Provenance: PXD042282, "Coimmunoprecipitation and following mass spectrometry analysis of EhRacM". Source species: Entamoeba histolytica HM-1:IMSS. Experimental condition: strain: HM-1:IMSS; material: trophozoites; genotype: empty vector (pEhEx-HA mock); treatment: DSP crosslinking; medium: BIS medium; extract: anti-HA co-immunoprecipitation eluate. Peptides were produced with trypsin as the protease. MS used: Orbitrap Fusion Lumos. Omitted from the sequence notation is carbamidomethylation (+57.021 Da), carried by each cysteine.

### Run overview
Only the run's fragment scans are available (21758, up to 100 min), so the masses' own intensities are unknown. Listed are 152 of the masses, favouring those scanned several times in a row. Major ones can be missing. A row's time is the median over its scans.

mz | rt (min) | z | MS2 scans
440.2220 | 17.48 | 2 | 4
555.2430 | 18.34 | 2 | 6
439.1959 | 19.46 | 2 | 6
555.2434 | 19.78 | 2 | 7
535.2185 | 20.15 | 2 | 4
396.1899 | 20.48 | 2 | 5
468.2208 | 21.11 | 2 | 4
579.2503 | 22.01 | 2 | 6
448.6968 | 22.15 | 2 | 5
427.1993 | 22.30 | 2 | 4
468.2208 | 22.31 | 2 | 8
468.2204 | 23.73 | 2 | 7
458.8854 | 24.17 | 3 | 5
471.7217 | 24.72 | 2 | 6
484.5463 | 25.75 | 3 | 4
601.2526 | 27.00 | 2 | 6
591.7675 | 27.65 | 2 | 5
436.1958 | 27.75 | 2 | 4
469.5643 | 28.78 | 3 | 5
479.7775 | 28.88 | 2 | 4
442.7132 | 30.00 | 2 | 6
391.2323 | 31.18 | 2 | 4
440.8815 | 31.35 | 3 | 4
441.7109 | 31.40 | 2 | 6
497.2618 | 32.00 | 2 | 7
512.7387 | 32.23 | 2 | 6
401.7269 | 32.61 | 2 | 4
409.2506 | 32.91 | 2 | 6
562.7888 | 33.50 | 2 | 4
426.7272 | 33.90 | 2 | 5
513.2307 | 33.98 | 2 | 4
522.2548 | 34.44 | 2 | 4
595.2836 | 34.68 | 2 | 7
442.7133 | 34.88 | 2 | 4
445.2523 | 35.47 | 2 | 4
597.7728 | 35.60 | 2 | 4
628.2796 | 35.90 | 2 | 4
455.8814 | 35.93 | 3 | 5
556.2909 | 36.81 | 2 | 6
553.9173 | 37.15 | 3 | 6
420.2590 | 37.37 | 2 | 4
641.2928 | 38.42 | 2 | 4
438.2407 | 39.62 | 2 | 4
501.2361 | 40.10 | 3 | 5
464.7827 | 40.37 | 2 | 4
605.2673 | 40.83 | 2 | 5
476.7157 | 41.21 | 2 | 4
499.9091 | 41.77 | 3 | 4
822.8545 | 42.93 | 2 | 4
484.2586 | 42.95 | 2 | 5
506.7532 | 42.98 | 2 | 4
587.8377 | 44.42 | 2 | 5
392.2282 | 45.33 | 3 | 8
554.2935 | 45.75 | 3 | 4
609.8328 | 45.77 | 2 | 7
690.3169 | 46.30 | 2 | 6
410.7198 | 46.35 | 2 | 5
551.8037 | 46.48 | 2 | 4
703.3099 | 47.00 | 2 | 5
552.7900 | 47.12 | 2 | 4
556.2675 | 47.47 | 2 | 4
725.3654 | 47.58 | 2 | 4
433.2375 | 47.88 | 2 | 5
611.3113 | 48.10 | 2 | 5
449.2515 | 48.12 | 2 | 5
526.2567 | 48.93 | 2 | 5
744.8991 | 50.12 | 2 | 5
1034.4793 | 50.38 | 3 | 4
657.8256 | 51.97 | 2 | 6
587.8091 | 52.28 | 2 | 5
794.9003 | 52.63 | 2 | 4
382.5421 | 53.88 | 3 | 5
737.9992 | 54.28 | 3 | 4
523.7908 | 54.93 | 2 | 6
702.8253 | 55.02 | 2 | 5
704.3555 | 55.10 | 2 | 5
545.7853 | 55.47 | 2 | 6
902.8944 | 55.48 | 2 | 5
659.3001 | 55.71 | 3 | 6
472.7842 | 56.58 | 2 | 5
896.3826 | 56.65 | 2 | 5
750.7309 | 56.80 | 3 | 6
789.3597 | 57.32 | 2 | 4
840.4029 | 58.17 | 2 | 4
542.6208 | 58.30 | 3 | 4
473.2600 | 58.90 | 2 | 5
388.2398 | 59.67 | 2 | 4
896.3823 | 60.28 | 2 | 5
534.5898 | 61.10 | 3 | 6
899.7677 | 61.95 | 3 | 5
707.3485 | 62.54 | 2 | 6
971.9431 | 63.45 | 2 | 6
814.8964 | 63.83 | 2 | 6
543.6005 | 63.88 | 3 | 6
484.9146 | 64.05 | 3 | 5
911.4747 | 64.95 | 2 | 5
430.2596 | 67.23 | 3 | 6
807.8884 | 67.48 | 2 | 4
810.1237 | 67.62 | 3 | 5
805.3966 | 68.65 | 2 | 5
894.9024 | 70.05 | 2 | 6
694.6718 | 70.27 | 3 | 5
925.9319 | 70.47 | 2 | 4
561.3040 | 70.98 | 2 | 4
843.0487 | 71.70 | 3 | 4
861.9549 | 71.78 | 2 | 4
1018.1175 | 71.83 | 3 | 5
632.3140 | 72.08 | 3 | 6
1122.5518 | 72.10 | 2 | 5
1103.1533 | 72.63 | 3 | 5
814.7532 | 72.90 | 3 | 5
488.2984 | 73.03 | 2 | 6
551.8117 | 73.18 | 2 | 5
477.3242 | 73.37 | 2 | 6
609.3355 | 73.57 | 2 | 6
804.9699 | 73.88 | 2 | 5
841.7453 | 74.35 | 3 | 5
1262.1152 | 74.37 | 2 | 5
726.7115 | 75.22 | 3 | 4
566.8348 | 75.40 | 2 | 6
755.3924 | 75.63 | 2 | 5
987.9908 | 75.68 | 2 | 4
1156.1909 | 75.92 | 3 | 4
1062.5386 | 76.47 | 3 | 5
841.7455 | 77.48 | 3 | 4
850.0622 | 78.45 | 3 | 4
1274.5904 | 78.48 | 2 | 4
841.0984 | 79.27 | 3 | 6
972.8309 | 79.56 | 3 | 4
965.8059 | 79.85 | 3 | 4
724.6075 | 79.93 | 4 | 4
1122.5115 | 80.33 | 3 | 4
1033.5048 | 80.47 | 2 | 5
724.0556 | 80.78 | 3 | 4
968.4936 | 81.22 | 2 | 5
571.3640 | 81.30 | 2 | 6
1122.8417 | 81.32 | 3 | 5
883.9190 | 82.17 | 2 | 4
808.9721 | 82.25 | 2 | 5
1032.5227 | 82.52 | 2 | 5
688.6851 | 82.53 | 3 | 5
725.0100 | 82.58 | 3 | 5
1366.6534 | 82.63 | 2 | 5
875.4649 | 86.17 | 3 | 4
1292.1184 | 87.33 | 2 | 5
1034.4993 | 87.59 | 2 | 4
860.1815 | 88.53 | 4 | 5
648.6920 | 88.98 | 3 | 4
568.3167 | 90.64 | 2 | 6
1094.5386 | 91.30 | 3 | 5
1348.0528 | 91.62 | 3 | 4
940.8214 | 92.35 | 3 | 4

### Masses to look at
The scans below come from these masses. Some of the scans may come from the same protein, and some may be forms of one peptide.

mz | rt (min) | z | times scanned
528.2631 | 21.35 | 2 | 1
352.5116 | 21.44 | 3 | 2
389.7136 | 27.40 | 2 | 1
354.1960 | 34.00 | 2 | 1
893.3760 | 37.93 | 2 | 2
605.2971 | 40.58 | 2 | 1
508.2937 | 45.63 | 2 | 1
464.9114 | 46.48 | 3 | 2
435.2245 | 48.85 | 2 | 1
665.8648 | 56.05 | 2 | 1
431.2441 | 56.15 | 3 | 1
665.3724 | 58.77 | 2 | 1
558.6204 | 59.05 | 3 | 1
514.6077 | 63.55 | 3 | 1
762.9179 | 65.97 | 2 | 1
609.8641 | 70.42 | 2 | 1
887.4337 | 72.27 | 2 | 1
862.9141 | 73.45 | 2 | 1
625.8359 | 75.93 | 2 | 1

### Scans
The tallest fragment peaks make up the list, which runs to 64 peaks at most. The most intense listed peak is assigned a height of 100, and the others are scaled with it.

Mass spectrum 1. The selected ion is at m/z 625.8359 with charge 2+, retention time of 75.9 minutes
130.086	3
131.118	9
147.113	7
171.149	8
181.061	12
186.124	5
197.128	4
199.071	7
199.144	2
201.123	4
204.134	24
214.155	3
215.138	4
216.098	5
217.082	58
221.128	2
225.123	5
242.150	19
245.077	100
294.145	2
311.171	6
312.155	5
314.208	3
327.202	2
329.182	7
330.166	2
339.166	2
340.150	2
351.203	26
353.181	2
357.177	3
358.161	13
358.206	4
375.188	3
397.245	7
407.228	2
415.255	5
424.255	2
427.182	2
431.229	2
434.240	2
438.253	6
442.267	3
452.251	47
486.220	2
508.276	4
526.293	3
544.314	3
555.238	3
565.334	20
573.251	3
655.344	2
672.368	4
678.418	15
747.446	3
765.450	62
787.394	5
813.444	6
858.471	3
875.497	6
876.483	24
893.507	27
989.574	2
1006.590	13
Fragment ions:
147.113	y1
204.134	y2
351.203	y3
452.251	y4
565.334	y5
678.418	y6
765.450	y7
893.507	y8
1006.590	y9
245.077	b2
358.161	b3
486.220	b4
573.251	b5
130.086	y1-NH3
186.124	y2-H2O
434.240	y4-H2O
747.446	y7-H2O
875.497	y8-H2O
876.483	y8-NH3
438.253	y8-H2O++
989.574	y9-NH3
340.150	b3-H2O
555.238	b5-H2O
217.082	a2
330.166	a3
197.128	int(IT-H2O)
201.123	int(SL)
214.155	int(LQ-CO)
215.138	int(IT)
216.098	int(QS)
242.150	int(LQ)
311.171	int(LQS-H2O)
314.208	int(SLI)
329.182	int(LQS)
415.255	int(SLIT)
442.267	int(LQSL)
Call: DELQSLITFGK
Confidence: high, 99%
Runners-up: none
Source protein: AP-2 complex subunit mu, putative (EHI_124560, B1N355)

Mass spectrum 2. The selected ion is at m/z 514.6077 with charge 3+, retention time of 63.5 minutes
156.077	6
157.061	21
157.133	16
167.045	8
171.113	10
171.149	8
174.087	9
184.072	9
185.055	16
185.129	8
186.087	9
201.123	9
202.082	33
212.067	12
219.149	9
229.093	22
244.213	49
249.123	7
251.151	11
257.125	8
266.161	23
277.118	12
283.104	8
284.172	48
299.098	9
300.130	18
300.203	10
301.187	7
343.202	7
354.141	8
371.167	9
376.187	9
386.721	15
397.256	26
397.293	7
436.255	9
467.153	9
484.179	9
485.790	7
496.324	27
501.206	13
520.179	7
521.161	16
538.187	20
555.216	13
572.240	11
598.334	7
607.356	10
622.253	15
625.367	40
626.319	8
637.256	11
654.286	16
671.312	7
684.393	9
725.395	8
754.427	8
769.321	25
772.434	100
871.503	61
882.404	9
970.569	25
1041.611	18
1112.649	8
Fragment ions:
284.172	y2
397.256	y3
496.324	y4
625.367	y5
772.434	y6
386.721	y6++
871.503	y7
436.255	y7++
970.569	y8
485.790	y8++
1041.611	y9
1112.649	y10
202.082	b2
501.206	b5
572.240	b6
671.312	b7
266.161	y2-H2O
607.356	y5-H2O
754.427	y6-H2O
184.072	b2-H2O
185.055	b2-NH3
299.098	b3-NH3
484.179	b5-NH3
555.216	b6-NH3
654.286	b7-NH3
174.087	a2
171.113	int(AV)
186.087	int(NA)
229.093	int(NN)
249.123	int(FE-CO)
251.151	int(LH)
257.125	int(NAA)
277.118	int(FE)
300.130	int(NNA)
371.167	int(NNAA)
376.187	int(VFE)
Call: SNNNAAVVFEVLHK
Confidence: high, 99%
Runners-up: none
Source protein: AP-2 complex subunit mu, putative (EHI_124560, B1N355)

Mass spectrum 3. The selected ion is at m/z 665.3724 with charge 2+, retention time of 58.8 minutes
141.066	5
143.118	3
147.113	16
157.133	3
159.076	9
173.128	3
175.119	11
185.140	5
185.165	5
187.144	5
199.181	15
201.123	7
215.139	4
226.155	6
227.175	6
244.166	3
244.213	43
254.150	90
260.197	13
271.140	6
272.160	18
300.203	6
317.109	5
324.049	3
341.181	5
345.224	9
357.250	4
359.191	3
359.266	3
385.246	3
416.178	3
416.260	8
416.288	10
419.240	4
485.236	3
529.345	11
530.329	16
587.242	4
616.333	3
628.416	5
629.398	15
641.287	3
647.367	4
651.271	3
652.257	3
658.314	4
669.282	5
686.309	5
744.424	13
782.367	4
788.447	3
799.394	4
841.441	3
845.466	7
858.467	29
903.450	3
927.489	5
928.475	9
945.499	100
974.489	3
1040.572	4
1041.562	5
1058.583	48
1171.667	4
Fragment ions:
147.113	y1
260.197	y2
359.266	y3
416.288	y4
530.329	y5
629.398	y6
744.424	y7
858.467	y8
945.499	y9
1058.583	y10
1171.667	y11
159.076	b2
272.160	b3
385.246	b4
841.441	y8-NH3
927.489	y9-H2O
928.475	y9-NH3
1040.572	y10-H2O
1041.562	y10-NH3
141.066	b2-H2O
254.150	b3-H2O
244.166	a3
357.250	a4
173.128	int(LS-CO)
187.144	int(TI-CO)
199.181	int(IL-CO)
201.123	int(LS)
215.139	int(TI)
227.175	int(IL)
271.140	int(VNG)
317.109	int(SND)
416.178	int(SNDV)
Call: GTILSNDVNGVIK
Confidence: high, 99%
Runners-up: none
Source protein: AP-2 complex subunit mu, putative (EHI_124560, B1N355)

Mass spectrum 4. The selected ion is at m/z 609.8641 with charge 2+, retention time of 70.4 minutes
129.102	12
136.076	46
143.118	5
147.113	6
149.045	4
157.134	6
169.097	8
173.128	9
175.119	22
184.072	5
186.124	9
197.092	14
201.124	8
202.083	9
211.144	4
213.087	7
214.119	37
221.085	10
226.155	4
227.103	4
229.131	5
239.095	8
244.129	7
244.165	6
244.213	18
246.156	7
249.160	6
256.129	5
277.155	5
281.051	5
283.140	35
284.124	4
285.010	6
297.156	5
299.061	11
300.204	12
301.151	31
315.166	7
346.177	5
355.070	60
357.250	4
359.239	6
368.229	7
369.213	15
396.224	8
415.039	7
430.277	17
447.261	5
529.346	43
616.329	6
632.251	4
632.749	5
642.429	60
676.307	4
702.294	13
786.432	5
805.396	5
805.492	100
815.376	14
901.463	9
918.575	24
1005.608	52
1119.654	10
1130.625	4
Fragment ions:
175.119	y1
246.156	y2
359.239	y3
430.277	y4
529.346	y5
642.429	y6
805.492	y7
918.575	y8
1005.608	y9
1119.654	y10
214.119	b2
301.151	b3
229.131	y2-NH3
197.092	b2-NH3
283.140	b3-H2O
284.124	b3-NH3
396.224	b4-H2O
186.124	a2
173.128	int(SL-CO)
184.072	int(NS-H2O)
201.124	int(SL)
202.083	int(NS)
249.160	int(LY-CO)
277.155	int(LY)
297.156	int(NSL-H2O)
315.166	int(NSL)
447.261	int(YIVA)
136.076	immonium Y
Call: VNSLYIVALAR
Confidence: high, 99%
Runners-up: none
Source protein: AP-2 complex subunit mu, putative (EHI_124560, B1N355)

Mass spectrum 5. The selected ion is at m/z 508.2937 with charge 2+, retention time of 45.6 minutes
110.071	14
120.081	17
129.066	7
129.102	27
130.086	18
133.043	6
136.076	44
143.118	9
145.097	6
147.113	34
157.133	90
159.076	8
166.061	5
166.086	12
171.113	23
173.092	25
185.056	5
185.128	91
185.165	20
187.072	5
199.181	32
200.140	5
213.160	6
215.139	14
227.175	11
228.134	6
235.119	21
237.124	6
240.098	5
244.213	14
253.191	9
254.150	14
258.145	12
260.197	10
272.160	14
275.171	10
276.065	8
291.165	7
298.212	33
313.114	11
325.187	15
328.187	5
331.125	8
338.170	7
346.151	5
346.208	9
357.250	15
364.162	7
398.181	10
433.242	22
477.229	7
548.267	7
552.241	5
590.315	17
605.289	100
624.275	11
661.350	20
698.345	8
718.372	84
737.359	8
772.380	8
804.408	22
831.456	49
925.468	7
Fragment ions:
147.113	y1
275.171	y2
346.208	y3
433.242	y4
548.267	y5
605.289	y6
718.372	y7
831.456	y8
185.128	b2
298.212	b3
129.102	y1-H2O
130.086	y1-NH3
258.145	y2-NH3
157.133	a2
143.118	int(LG-CO)
159.076	int(SA)
171.113	int(LG)
199.181	int(LL-CO)
227.175	int(LL)
331.125	int(GDSA)
Call: ALLLGDSAQK
Confidence: high, 99%
Runners-up: none
Source protein: AP-2 complex subunit mu, putative (EHI_124560, B1N355)
Likely also present: YPHPELQANDTIK, charge 3, m/z 509.26; its peaks: y2 260.197, b3 398.181, y5 590.315, b5 624.275, y6 661.350, b6 737.359

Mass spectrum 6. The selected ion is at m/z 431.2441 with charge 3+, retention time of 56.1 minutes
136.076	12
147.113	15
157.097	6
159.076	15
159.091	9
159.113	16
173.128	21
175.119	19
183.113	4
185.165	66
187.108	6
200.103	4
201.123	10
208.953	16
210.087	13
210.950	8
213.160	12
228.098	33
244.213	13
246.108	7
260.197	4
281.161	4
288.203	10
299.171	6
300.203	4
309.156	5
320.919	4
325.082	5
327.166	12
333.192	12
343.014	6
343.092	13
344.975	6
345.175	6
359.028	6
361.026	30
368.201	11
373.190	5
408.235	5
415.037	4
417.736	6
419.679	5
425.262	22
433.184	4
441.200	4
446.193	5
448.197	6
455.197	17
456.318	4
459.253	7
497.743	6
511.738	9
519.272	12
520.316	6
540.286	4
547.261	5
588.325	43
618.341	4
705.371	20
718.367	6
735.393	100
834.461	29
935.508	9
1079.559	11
Fragment ions:
175.119	y1
288.203	y2
425.262	y3
588.325	y4
735.393	y5
368.201	y5++
834.461	y6
417.736	y6++
935.508	y7
1079.559	y9
540.286	y9++
213.160	b2
408.235	y3-NH3
718.367	y5-NH3
459.253	y7-H2O++
185.165	a2
157.097	int(VG)
173.128	int(TV-CO)
183.113	int(TV-H2O)
201.123	int(TV)
448.197	int(FYH)
136.076	immonium Y
Call: IVGSTVFYHIR
Confidence: high, 99%
Runners-up: none
Source protein: AP-2 complex subunit mu, putative (EHI_124560, B1N355)
Likely also present: SASVWWK, charge 2, m/z 432.22; its peaks: y1 147.113, b2 159.076, b3 246.108, y2 333.192, b4 345.175, y3 519.272, y4 618.341, y5 705.371

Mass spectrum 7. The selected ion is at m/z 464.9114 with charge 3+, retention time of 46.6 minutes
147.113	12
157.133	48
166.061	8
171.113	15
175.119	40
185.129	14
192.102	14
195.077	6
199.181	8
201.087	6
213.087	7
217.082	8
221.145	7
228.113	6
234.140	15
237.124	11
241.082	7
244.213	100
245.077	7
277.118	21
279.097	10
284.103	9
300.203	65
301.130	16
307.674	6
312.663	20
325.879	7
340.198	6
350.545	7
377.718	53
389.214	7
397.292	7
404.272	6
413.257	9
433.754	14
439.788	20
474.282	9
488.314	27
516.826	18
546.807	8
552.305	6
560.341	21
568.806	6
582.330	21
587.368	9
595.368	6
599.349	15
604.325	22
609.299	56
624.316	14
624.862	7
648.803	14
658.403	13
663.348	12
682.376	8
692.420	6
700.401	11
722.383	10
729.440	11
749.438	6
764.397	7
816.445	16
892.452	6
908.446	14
Fragment ions:
175.119	y1
474.282	y3
587.368	y4
658.403	y5
729.440	y6
433.754	y7++
301.130	b2
Call: YHPEHAAILWR
Confidence: fairly high, 90%
Runners-up: none
Source protein: AP-2 complex subunit mu, putative (EHI_124560, B1N355)

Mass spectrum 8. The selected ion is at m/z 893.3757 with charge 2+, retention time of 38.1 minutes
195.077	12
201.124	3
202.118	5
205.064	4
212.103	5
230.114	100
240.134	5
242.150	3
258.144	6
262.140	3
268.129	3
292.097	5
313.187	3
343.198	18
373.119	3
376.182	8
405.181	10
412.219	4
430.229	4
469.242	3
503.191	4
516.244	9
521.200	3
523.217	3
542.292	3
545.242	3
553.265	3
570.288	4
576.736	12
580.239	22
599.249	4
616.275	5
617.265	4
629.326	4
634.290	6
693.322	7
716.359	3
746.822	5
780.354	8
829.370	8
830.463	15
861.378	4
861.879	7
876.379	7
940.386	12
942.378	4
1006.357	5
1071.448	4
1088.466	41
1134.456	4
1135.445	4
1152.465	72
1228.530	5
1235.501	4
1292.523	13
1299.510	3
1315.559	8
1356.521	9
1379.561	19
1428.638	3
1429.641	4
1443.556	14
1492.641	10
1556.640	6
Fragment ions:
262.140	y2
376.182	y3
523.217	y4
580.239	y5
693.322	y6
780.354	y7
940.386	y8
1152.465	y10
576.736	y10++
1299.510	y11
1356.521	y12
1443.556	y13
1556.640	y14
230.114	b2
343.198	b3
430.229	b4
634.290	b6
516.244	y5-CH4SO
629.326	y6-CH4SO
716.359	y7-CH4SO
1088.466	y10-CH4SO
1134.456	y10-H2O
1135.445	y10-NH3
1235.501	y11-CH4SO
1292.523	y12-CH4SO
1379.561	y13-CH4SO
1492.641	y14-CH4SO
212.103	b2-H2O
412.219	b4-H2O
469.242	b5-H2O
570.288	b6-CH4SO
616.275	b6-H2O
617.265	b6-NH3
202.118	a2
861.378	p-CH4SO++
201.124	int(LS)
205.064	int(GM[Oxidation])
240.134	int(LSG-H2O)
242.150	int(QL)
258.144	int(LSG)
292.097	int(SGM[Oxidation])
373.119	int(PDC)
405.181	int(LSGM[Oxidation])
861.879	p-CH4SO++ M+1
Call: TQLSGM[Oxidation]PDCSLGM[Oxidation]NDK
Confidence: high, 99%
Runners-up: none
Source protein: AP-2 complex subunit mu, putative (EHI_124560, B1N355)

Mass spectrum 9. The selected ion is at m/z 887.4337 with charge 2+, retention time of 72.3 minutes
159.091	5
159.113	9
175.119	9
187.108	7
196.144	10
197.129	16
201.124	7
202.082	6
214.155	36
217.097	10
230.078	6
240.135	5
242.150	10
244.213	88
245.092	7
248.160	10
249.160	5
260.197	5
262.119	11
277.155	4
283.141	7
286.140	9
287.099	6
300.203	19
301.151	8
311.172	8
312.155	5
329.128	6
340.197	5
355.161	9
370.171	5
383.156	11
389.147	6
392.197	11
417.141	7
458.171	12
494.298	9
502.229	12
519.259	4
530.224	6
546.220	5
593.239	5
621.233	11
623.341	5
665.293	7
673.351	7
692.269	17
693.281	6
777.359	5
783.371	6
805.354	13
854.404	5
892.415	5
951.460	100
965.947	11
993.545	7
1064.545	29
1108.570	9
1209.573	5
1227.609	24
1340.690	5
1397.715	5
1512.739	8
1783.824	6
Fragment ions:
260.197	y2
494.298	y4
623.341	y5
783.371	y6
854.404	y7
951.460	y8
1064.545	y9
1227.609	y10
1340.690	y11
1397.715	y12
262.119	b2
245.092	b2-NH3
329.128	int(PAC)
458.171	int(PACE)
621.233	int(PACEY)
692.269	int(PACEYA)
Call: FNNGLYLPACEYALK selected as M+1
Confidence: fairly high, 90%
Runners-up: none
Source protein: Uncharacterized protein (EHI_013190, C4LX85)

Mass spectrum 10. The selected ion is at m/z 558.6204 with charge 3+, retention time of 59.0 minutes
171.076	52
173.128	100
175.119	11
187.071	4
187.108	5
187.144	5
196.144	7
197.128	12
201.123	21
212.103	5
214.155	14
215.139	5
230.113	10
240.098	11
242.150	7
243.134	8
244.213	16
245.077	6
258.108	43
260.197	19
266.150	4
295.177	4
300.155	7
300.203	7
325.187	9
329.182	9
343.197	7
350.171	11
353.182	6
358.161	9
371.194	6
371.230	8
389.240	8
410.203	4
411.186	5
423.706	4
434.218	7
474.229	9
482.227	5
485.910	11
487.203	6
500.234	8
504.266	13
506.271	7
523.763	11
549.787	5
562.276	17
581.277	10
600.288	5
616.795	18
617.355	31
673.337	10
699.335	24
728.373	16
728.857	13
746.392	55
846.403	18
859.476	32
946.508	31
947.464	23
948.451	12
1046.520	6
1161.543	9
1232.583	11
Fragment ions:
175.119	y1
434.218	y3
562.276	y4
699.335	y5
350.171	y5++
846.403	y6
423.706	y6++
474.229	y7++
1046.520	y8
523.763	y8++
1161.543	y9
581.277	y9++
1232.583	y10
616.795	y10++
673.337	y11++
201.123	b2
329.182	b3
728.857	y12-NH3++
173.128	a2
187.071	int(AD)
214.155	int(IQ-CO)
242.150	int(IQ)
300.155	int(LAD)
Call: SIQLADVTFHQCVR
Confidence: high, 99%
Runners-up: none
Source protein: AP-2 complex subunit mu, putative (EHI_124560, B1N355)

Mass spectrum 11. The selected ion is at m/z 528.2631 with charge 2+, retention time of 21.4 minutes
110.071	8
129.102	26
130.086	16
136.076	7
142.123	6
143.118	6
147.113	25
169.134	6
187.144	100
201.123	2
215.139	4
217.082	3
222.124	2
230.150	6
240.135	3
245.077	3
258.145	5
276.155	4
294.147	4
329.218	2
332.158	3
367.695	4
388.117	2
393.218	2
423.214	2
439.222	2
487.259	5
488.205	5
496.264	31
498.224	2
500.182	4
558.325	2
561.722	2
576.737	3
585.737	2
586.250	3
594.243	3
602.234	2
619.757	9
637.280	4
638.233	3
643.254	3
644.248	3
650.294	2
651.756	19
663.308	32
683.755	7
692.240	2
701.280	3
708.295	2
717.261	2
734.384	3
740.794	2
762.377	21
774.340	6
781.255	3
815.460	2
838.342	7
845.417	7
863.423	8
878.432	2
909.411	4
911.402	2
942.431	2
Fragment ions:
147.113	y1
294.147	y2
393.218	y3
942.431	y7
663.308	b5
332.158	b5++
762.377	b6
909.411	b7
129.102	y1-H2O
130.086	y1-NH3
230.150	y2-CH4SO
329.218	y3-CH4SO
878.432	y7-CH4SO
845.417	b7-CH4SO
734.384	a6
496.264	p-CH4SO++
136.076	immonium Y
Call: IYRDDVM[Oxidation]K
Confidence: high, 98%
Runners-up: none
Source protein: AP-2 complex subunit mu, putative (EHI_124560, B1N355)

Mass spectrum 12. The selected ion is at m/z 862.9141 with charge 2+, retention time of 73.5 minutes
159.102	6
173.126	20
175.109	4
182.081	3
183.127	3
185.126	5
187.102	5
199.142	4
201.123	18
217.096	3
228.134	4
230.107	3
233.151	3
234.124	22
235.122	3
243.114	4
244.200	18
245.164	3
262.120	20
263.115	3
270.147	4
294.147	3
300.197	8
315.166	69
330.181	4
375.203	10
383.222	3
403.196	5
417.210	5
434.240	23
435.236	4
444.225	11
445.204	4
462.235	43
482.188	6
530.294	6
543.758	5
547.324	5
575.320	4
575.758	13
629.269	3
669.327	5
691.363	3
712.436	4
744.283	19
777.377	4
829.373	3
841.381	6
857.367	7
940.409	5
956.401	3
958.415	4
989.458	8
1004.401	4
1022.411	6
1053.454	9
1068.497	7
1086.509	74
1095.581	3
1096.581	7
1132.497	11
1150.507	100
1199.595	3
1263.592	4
Fragment ions:
294.147	y2
669.327	y5
841.381	y7
956.401	y8
1053.454	y9
1150.507	y10
575.758	y10++
1263.592	y11
201.123	b2
315.166	b3
462.235	b4
575.320	b5
777.377	y7-CH4SO
989.458	y9-CH4SO
1086.509	y10-CH4SO
1132.497	y10-H2O
543.758	y10-CH4SO++
1199.595	y11-CH4SO
444.225	b4-H2O
445.204	b4-NH3
173.126	a2
434.240	a4
547.324	a5
228.134	int(IN)
234.124	int(NF-CO)
262.120	int(NF)
375.203	int(INF)
482.188	int(PPDGD)
Call: SINFIPPDGDFDLM[Oxidation]K
Confidence: high, 99%
Runners-up: none
Source protein: AP-2 complex subunit mu, putative (EHI_124560, B1N355)

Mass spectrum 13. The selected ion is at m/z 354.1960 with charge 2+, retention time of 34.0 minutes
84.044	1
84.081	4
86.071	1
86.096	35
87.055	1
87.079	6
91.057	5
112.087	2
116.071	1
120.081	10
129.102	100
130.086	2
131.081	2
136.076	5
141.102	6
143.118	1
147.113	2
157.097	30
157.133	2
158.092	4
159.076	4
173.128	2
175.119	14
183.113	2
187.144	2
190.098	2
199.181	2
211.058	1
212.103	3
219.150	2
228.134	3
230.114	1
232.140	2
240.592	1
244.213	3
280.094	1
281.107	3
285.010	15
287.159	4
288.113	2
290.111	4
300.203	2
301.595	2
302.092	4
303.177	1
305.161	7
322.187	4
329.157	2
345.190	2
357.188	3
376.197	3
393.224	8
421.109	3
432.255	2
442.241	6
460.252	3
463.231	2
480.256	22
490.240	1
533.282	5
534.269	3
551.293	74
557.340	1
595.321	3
Fragment ions:
175.119	y1
322.187	y2
393.224	y3
480.256	y4
551.293	y5
157.097	b2
228.134	b3
158.092	y1-NH3
305.161	y2-NH3
376.197	y3-NH3
463.231	y4-NH3
534.269	y5-NH3
129.102	a2
345.190	p-H2O++
131.081	int(AS-CO)
159.076	int(AS)
212.103	int(ASA-H2O)
230.114	int(ASA)
112.087	immonium R-NH3
120.081	immonium F
Call: GVASAFR
Confidence: high, 98%
Runners-up: none
Source protein: AP-2 complex subunit mu, putative (EHI_124560, B1N355)

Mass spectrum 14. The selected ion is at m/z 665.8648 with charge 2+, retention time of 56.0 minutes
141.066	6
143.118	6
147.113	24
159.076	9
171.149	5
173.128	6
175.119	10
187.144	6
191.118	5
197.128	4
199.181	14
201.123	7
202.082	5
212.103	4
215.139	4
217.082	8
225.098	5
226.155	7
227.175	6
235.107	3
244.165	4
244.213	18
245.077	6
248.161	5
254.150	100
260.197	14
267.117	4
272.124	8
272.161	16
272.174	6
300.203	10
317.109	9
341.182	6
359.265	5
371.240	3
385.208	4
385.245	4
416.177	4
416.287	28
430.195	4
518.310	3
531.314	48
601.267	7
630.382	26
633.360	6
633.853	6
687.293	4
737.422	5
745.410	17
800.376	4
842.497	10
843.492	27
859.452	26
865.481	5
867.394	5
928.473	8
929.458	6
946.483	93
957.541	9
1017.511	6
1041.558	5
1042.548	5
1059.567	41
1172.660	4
Relative to scan 3, the neutral mass is about 0.98 Da heavier. Recurring here: scan 3's b2, b3, b4, y1, y2, y3 and y4. Moved by the same mass: scan 3's y5 to 531.314, y6 to 630.382, y7 to 745.410, y8 to 859.452, y9 to 946.483.
Fragment ions:
147.113	y1
260.197	y2
359.265	y3
416.287	y4
531.314	y5
630.382	y6
745.410	y7
859.452	y8
946.483	y9
1059.567	y10
1172.660	y11
159.076	b2
272.161	b3
385.245	b4
928.473	y9-H2O
929.458	y9-NH3
1041.558	y10-H2O
1042.548	y10-NH3
141.066	b2-H2O
254.150	b3-H2O
244.165	a3
173.128	int(LS-CO)
187.144	int(TI-CO)
197.128	int(TI-H2O)
199.181	int(IL-CO)
201.123	int(LS)
202.082	int(SN)
215.139	int(TI)
227.175	int(IL)
272.124	int(VN[Deamidated]G)
317.109	int(SND)
385.208	int(N[Deamidated]GVI)
416.177	int(SNDV)
430.195	int(LSND)
Call: GTILSNDVN[Deamidated]GVIK
Confidence: high, 99%
Runners-up: none
Source protein: AP-2 complex subunit mu, putative (EHI_124560, B1N355)

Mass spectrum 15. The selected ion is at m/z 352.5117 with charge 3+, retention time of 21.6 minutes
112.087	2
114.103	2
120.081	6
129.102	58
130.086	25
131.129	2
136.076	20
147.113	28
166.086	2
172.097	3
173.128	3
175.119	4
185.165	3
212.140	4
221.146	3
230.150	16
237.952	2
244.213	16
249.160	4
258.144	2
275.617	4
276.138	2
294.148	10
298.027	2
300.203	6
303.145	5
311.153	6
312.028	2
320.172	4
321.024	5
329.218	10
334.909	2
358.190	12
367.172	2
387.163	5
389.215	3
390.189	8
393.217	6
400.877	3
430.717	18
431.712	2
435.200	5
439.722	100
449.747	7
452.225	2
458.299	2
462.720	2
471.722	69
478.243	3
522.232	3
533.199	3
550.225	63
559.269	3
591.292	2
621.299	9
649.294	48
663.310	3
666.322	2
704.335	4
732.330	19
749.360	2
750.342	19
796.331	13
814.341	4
The same neutral mass as scan 11, at another charge and at about the same time. The peaks in common include scan 11's b5, y1, y2 and y3.
Fragment ions:
147.113	y1
294.148	y2
393.217	y3
390.189	y6++
471.722	y7++
663.310	b5
129.102	y1-H2O
130.086	y1-NH3
230.150	y2-CH4SO
276.138	y2-H2O
329.218	y3-CH4SO
559.269	y5-CH4SO
358.190	y6-CH4SO++
439.722	y7-CH4SO++
462.720	y7-H2O++
249.160	a2
387.163	int(RDD)
435.200	int(YRD)
550.225	int(YRDD)
112.087	immonium R-NH3
136.076	immonium Y
Call: IYRDDVM[Oxidation]K
Confidence: high, 99%
Runners-up: none
Source protein: AP-2 complex subunit mu, putative (EHI_124560, B1N355)

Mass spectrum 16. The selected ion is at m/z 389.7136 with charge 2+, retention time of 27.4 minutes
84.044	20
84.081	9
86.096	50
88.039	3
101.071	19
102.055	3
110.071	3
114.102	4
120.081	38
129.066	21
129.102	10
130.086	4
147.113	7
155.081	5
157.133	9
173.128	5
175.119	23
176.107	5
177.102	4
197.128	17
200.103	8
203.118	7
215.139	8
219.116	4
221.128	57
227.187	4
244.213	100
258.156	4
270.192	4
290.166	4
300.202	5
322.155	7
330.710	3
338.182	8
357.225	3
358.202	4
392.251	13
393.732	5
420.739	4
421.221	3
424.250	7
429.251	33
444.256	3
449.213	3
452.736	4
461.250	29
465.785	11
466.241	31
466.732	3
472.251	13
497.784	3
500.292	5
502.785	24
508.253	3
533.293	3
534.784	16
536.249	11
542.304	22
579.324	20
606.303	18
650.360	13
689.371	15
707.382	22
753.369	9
Fragment ions:
175.119	y1
338.182	y2
466.241	y3
579.324	y4
290.166	y4++
650.360	y5
707.382	y6
129.066	b2
200.103	b3
449.213	y3-NH3
101.071	a2
84.044	immonium Q-NH3
86.096	immonium L/I
Call: AGAIQYR
Confidence: high, 99%
Runners-up: none
Source protein: AP-2 complex subunit mu, putative (EHI_124560, B1N355)

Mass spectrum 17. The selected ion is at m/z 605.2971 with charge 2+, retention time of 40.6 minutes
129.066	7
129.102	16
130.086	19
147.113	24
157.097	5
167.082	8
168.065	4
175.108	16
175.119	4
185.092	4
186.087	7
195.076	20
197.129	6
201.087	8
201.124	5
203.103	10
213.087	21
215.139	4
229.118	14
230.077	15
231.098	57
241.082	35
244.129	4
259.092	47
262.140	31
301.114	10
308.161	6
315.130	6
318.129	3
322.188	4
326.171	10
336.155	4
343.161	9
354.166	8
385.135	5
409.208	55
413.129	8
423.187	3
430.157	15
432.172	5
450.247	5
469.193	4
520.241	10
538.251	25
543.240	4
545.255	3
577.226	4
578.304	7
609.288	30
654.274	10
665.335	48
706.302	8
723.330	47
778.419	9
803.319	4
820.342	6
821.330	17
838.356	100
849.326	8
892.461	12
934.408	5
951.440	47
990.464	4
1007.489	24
Fragment ions:
175.119	y1
322.188	y2
450.247	y3
578.304	y4
665.335	y5
778.419	y6
892.461	y7
1007.489	y8
203.103	b2
318.129	b3
432.172	b4
545.255	b5
990.464	y8-NH3
185.092	b2-H2O
175.108	a2
Call: TTDNISQQFR
Confidence: high, 99%
Runners-up: none
Source protein: AP-2 complex subunit mu, putative (EHI_124560, B1N355)
Likely also present: EEIDNAEFDK, charge 2, m/z 605.27; its peaks: y1 147.113, b2 259.092, y2 262.140, y3 409.208, y4 538.251, y5 609.288, y6 723.330, y7 838.356, y8 951.440

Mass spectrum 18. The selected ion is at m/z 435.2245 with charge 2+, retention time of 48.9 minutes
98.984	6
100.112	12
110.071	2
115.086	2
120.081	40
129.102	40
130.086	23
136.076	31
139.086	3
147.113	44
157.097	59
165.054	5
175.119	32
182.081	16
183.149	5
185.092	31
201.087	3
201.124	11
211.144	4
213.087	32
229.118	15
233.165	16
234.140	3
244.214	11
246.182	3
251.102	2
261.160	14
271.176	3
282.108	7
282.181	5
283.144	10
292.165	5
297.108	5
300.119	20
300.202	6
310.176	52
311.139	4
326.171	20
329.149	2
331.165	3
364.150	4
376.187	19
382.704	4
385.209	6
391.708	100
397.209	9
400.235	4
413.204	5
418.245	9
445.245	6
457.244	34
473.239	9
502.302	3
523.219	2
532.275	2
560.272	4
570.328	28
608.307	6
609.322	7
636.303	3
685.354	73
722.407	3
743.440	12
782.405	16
Fragment ions:
147.113	y1
310.176	y2
457.244	y3
570.328	y4
685.354	y5
782.405	y6
391.708	y6++
185.092	b2
300.119	b3
413.204	b4
560.272	b5
129.102	y1-H2O
130.086	y1-NH3
292.165	y2-H2O
382.704	y6-H2O++
282.108	b3-H2O
157.097	a2
385.209	a4
532.275	a5
201.124	int(DI-CO)
213.087	int(PD)
229.118	int(DI)
233.165	int(IF-CO)
261.160	int(IF)
283.144	int(FY-CO)
311.139	int(FY)
326.171	int(PDI)
376.187	int(DIF)
473.239	int(PDIF)
636.303	int(PDIFY)
120.081	immonium F
136.076	immonium Y
Call: SPDIFYK
Confidence: high, 99%
Runners-up: none
Source protein: AP-2 complex subunit mu, putative (EHI_124560, B1N355)

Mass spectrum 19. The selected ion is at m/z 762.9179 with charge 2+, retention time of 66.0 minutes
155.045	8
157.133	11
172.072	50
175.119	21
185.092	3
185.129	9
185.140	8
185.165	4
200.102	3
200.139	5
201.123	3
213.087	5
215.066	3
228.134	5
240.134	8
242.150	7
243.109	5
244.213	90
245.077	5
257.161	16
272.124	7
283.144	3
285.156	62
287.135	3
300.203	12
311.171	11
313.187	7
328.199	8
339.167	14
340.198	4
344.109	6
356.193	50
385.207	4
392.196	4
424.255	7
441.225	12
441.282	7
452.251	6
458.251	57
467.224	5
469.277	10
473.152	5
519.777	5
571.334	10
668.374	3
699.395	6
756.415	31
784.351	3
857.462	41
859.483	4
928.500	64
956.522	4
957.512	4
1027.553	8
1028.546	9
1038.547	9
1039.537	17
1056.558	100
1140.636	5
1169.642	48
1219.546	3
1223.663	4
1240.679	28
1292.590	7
Fragment ions:
175.119	y1
458.251	y3
571.334	y4
699.395	y5
756.415	y6
857.462	y7
928.500	y8
1056.558	y9
1169.642	y10
1240.679	y11
172.072	b2
285.156	b3
356.193	b4
469.277	b5
668.374	b7
441.225	y3-NH3
1038.547	y9-H2O
1039.537	y9-NH3
519.777	y9-H2O++
1223.663	y11-NH3
155.045	b2-NH3
339.167	b4-NH3
452.251	b5-NH3
257.161	a3
328.199	a4
441.282	a5
157.133	int(IA-CO)
185.129	int(IA)
200.102	int(QA)
200.139	int(NI-CO)
228.134	int(NI)
242.150	int(IQ)
287.135	int(TGQ)
313.187	int(AIQ)
Call: GNIAIQATGQIPWR
Confidence: high, 99%
Runners-up: none
Source protein: AP-2 complex subunit mu, putative (EHI_124560, B1N355)

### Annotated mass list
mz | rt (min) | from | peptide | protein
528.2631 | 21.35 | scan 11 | IYRDDVM[Oxidation]K | AP-2 complex subunit mu, putative (B1N355)
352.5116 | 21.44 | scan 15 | IYRDDVM[Oxidation]K | AP-2 complex subunit mu, putative (B1N355)
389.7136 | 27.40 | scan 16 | AGAIQYR | AP-2 complex subunit mu, putative (B1N355)
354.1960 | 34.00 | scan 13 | GVASAFR | AP-2 complex subunit mu, putative (B1N355)
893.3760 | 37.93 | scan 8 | TQLSGM[Oxidation]PDCSLGM[Oxidation]NDK | AP-2 complex subunit mu, putative (B1N355)
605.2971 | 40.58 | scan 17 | TTDNISQQFR | AP-2 complex subunit mu, putative (B1N355)
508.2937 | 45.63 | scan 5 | ALLLGDSAQK | AP-2 complex subunit mu, putative (B1N355)
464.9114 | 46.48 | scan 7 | YHPEHAAILWR | AP-2 complex subunit mu, putative (B1N355)
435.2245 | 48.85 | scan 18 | SPDIFYK | AP-2 complex subunit mu, putative (B1N355)
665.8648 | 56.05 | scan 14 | GTILSNDVN[Deamidated]GVIK | AP-2 complex subunit mu, putative (B1N355)
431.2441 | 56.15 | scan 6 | IVGSTVFYHIR | AP-2 complex subunit mu, putative (B1N355)
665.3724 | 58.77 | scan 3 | GTILSNDVNGVIK | AP-2 complex subunit mu, putative (B1N355)
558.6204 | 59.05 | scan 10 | SIQLADVTFHQCVR | AP-2 complex subunit mu, putative (B1N355)
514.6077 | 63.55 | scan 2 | SNNNAAVVFEVLHK | AP-2 complex subunit mu, putative (B1N355)
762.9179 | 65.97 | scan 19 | GNIAIQATGQIPWR | AP-2 complex subunit mu, putative (B1N355)
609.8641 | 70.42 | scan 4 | VNSLYIVALAR | AP-2 complex subunit mu, putative (B1N355)
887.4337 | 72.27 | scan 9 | FNNGLYLPACEYALK selected as M+1 | Uncharacterized protein (C4LX85)
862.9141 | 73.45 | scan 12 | SINFIPPDGDFDLM[Oxidation]K | AP-2 complex subunit mu, putative (B1N355)
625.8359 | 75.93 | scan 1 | DELQSLITFGK | AP-2 complex subunit mu, putative (B1N355)

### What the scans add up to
- Scans 1, 2, 3, 4, 5, 6, 7, 8, 10, 11, 12, 13, 14, 15, 16, 17, 18 and 19: 16 peptides of AP-2 complex subunit mu, putative (EHI_124560, B1N355). These scans cover residues 19-33, 47-82, 125-135, 142-162, 182-194, 197-222, 224-237, 246-260, 263-272, 328-338 and 407-413 of its 414 residues.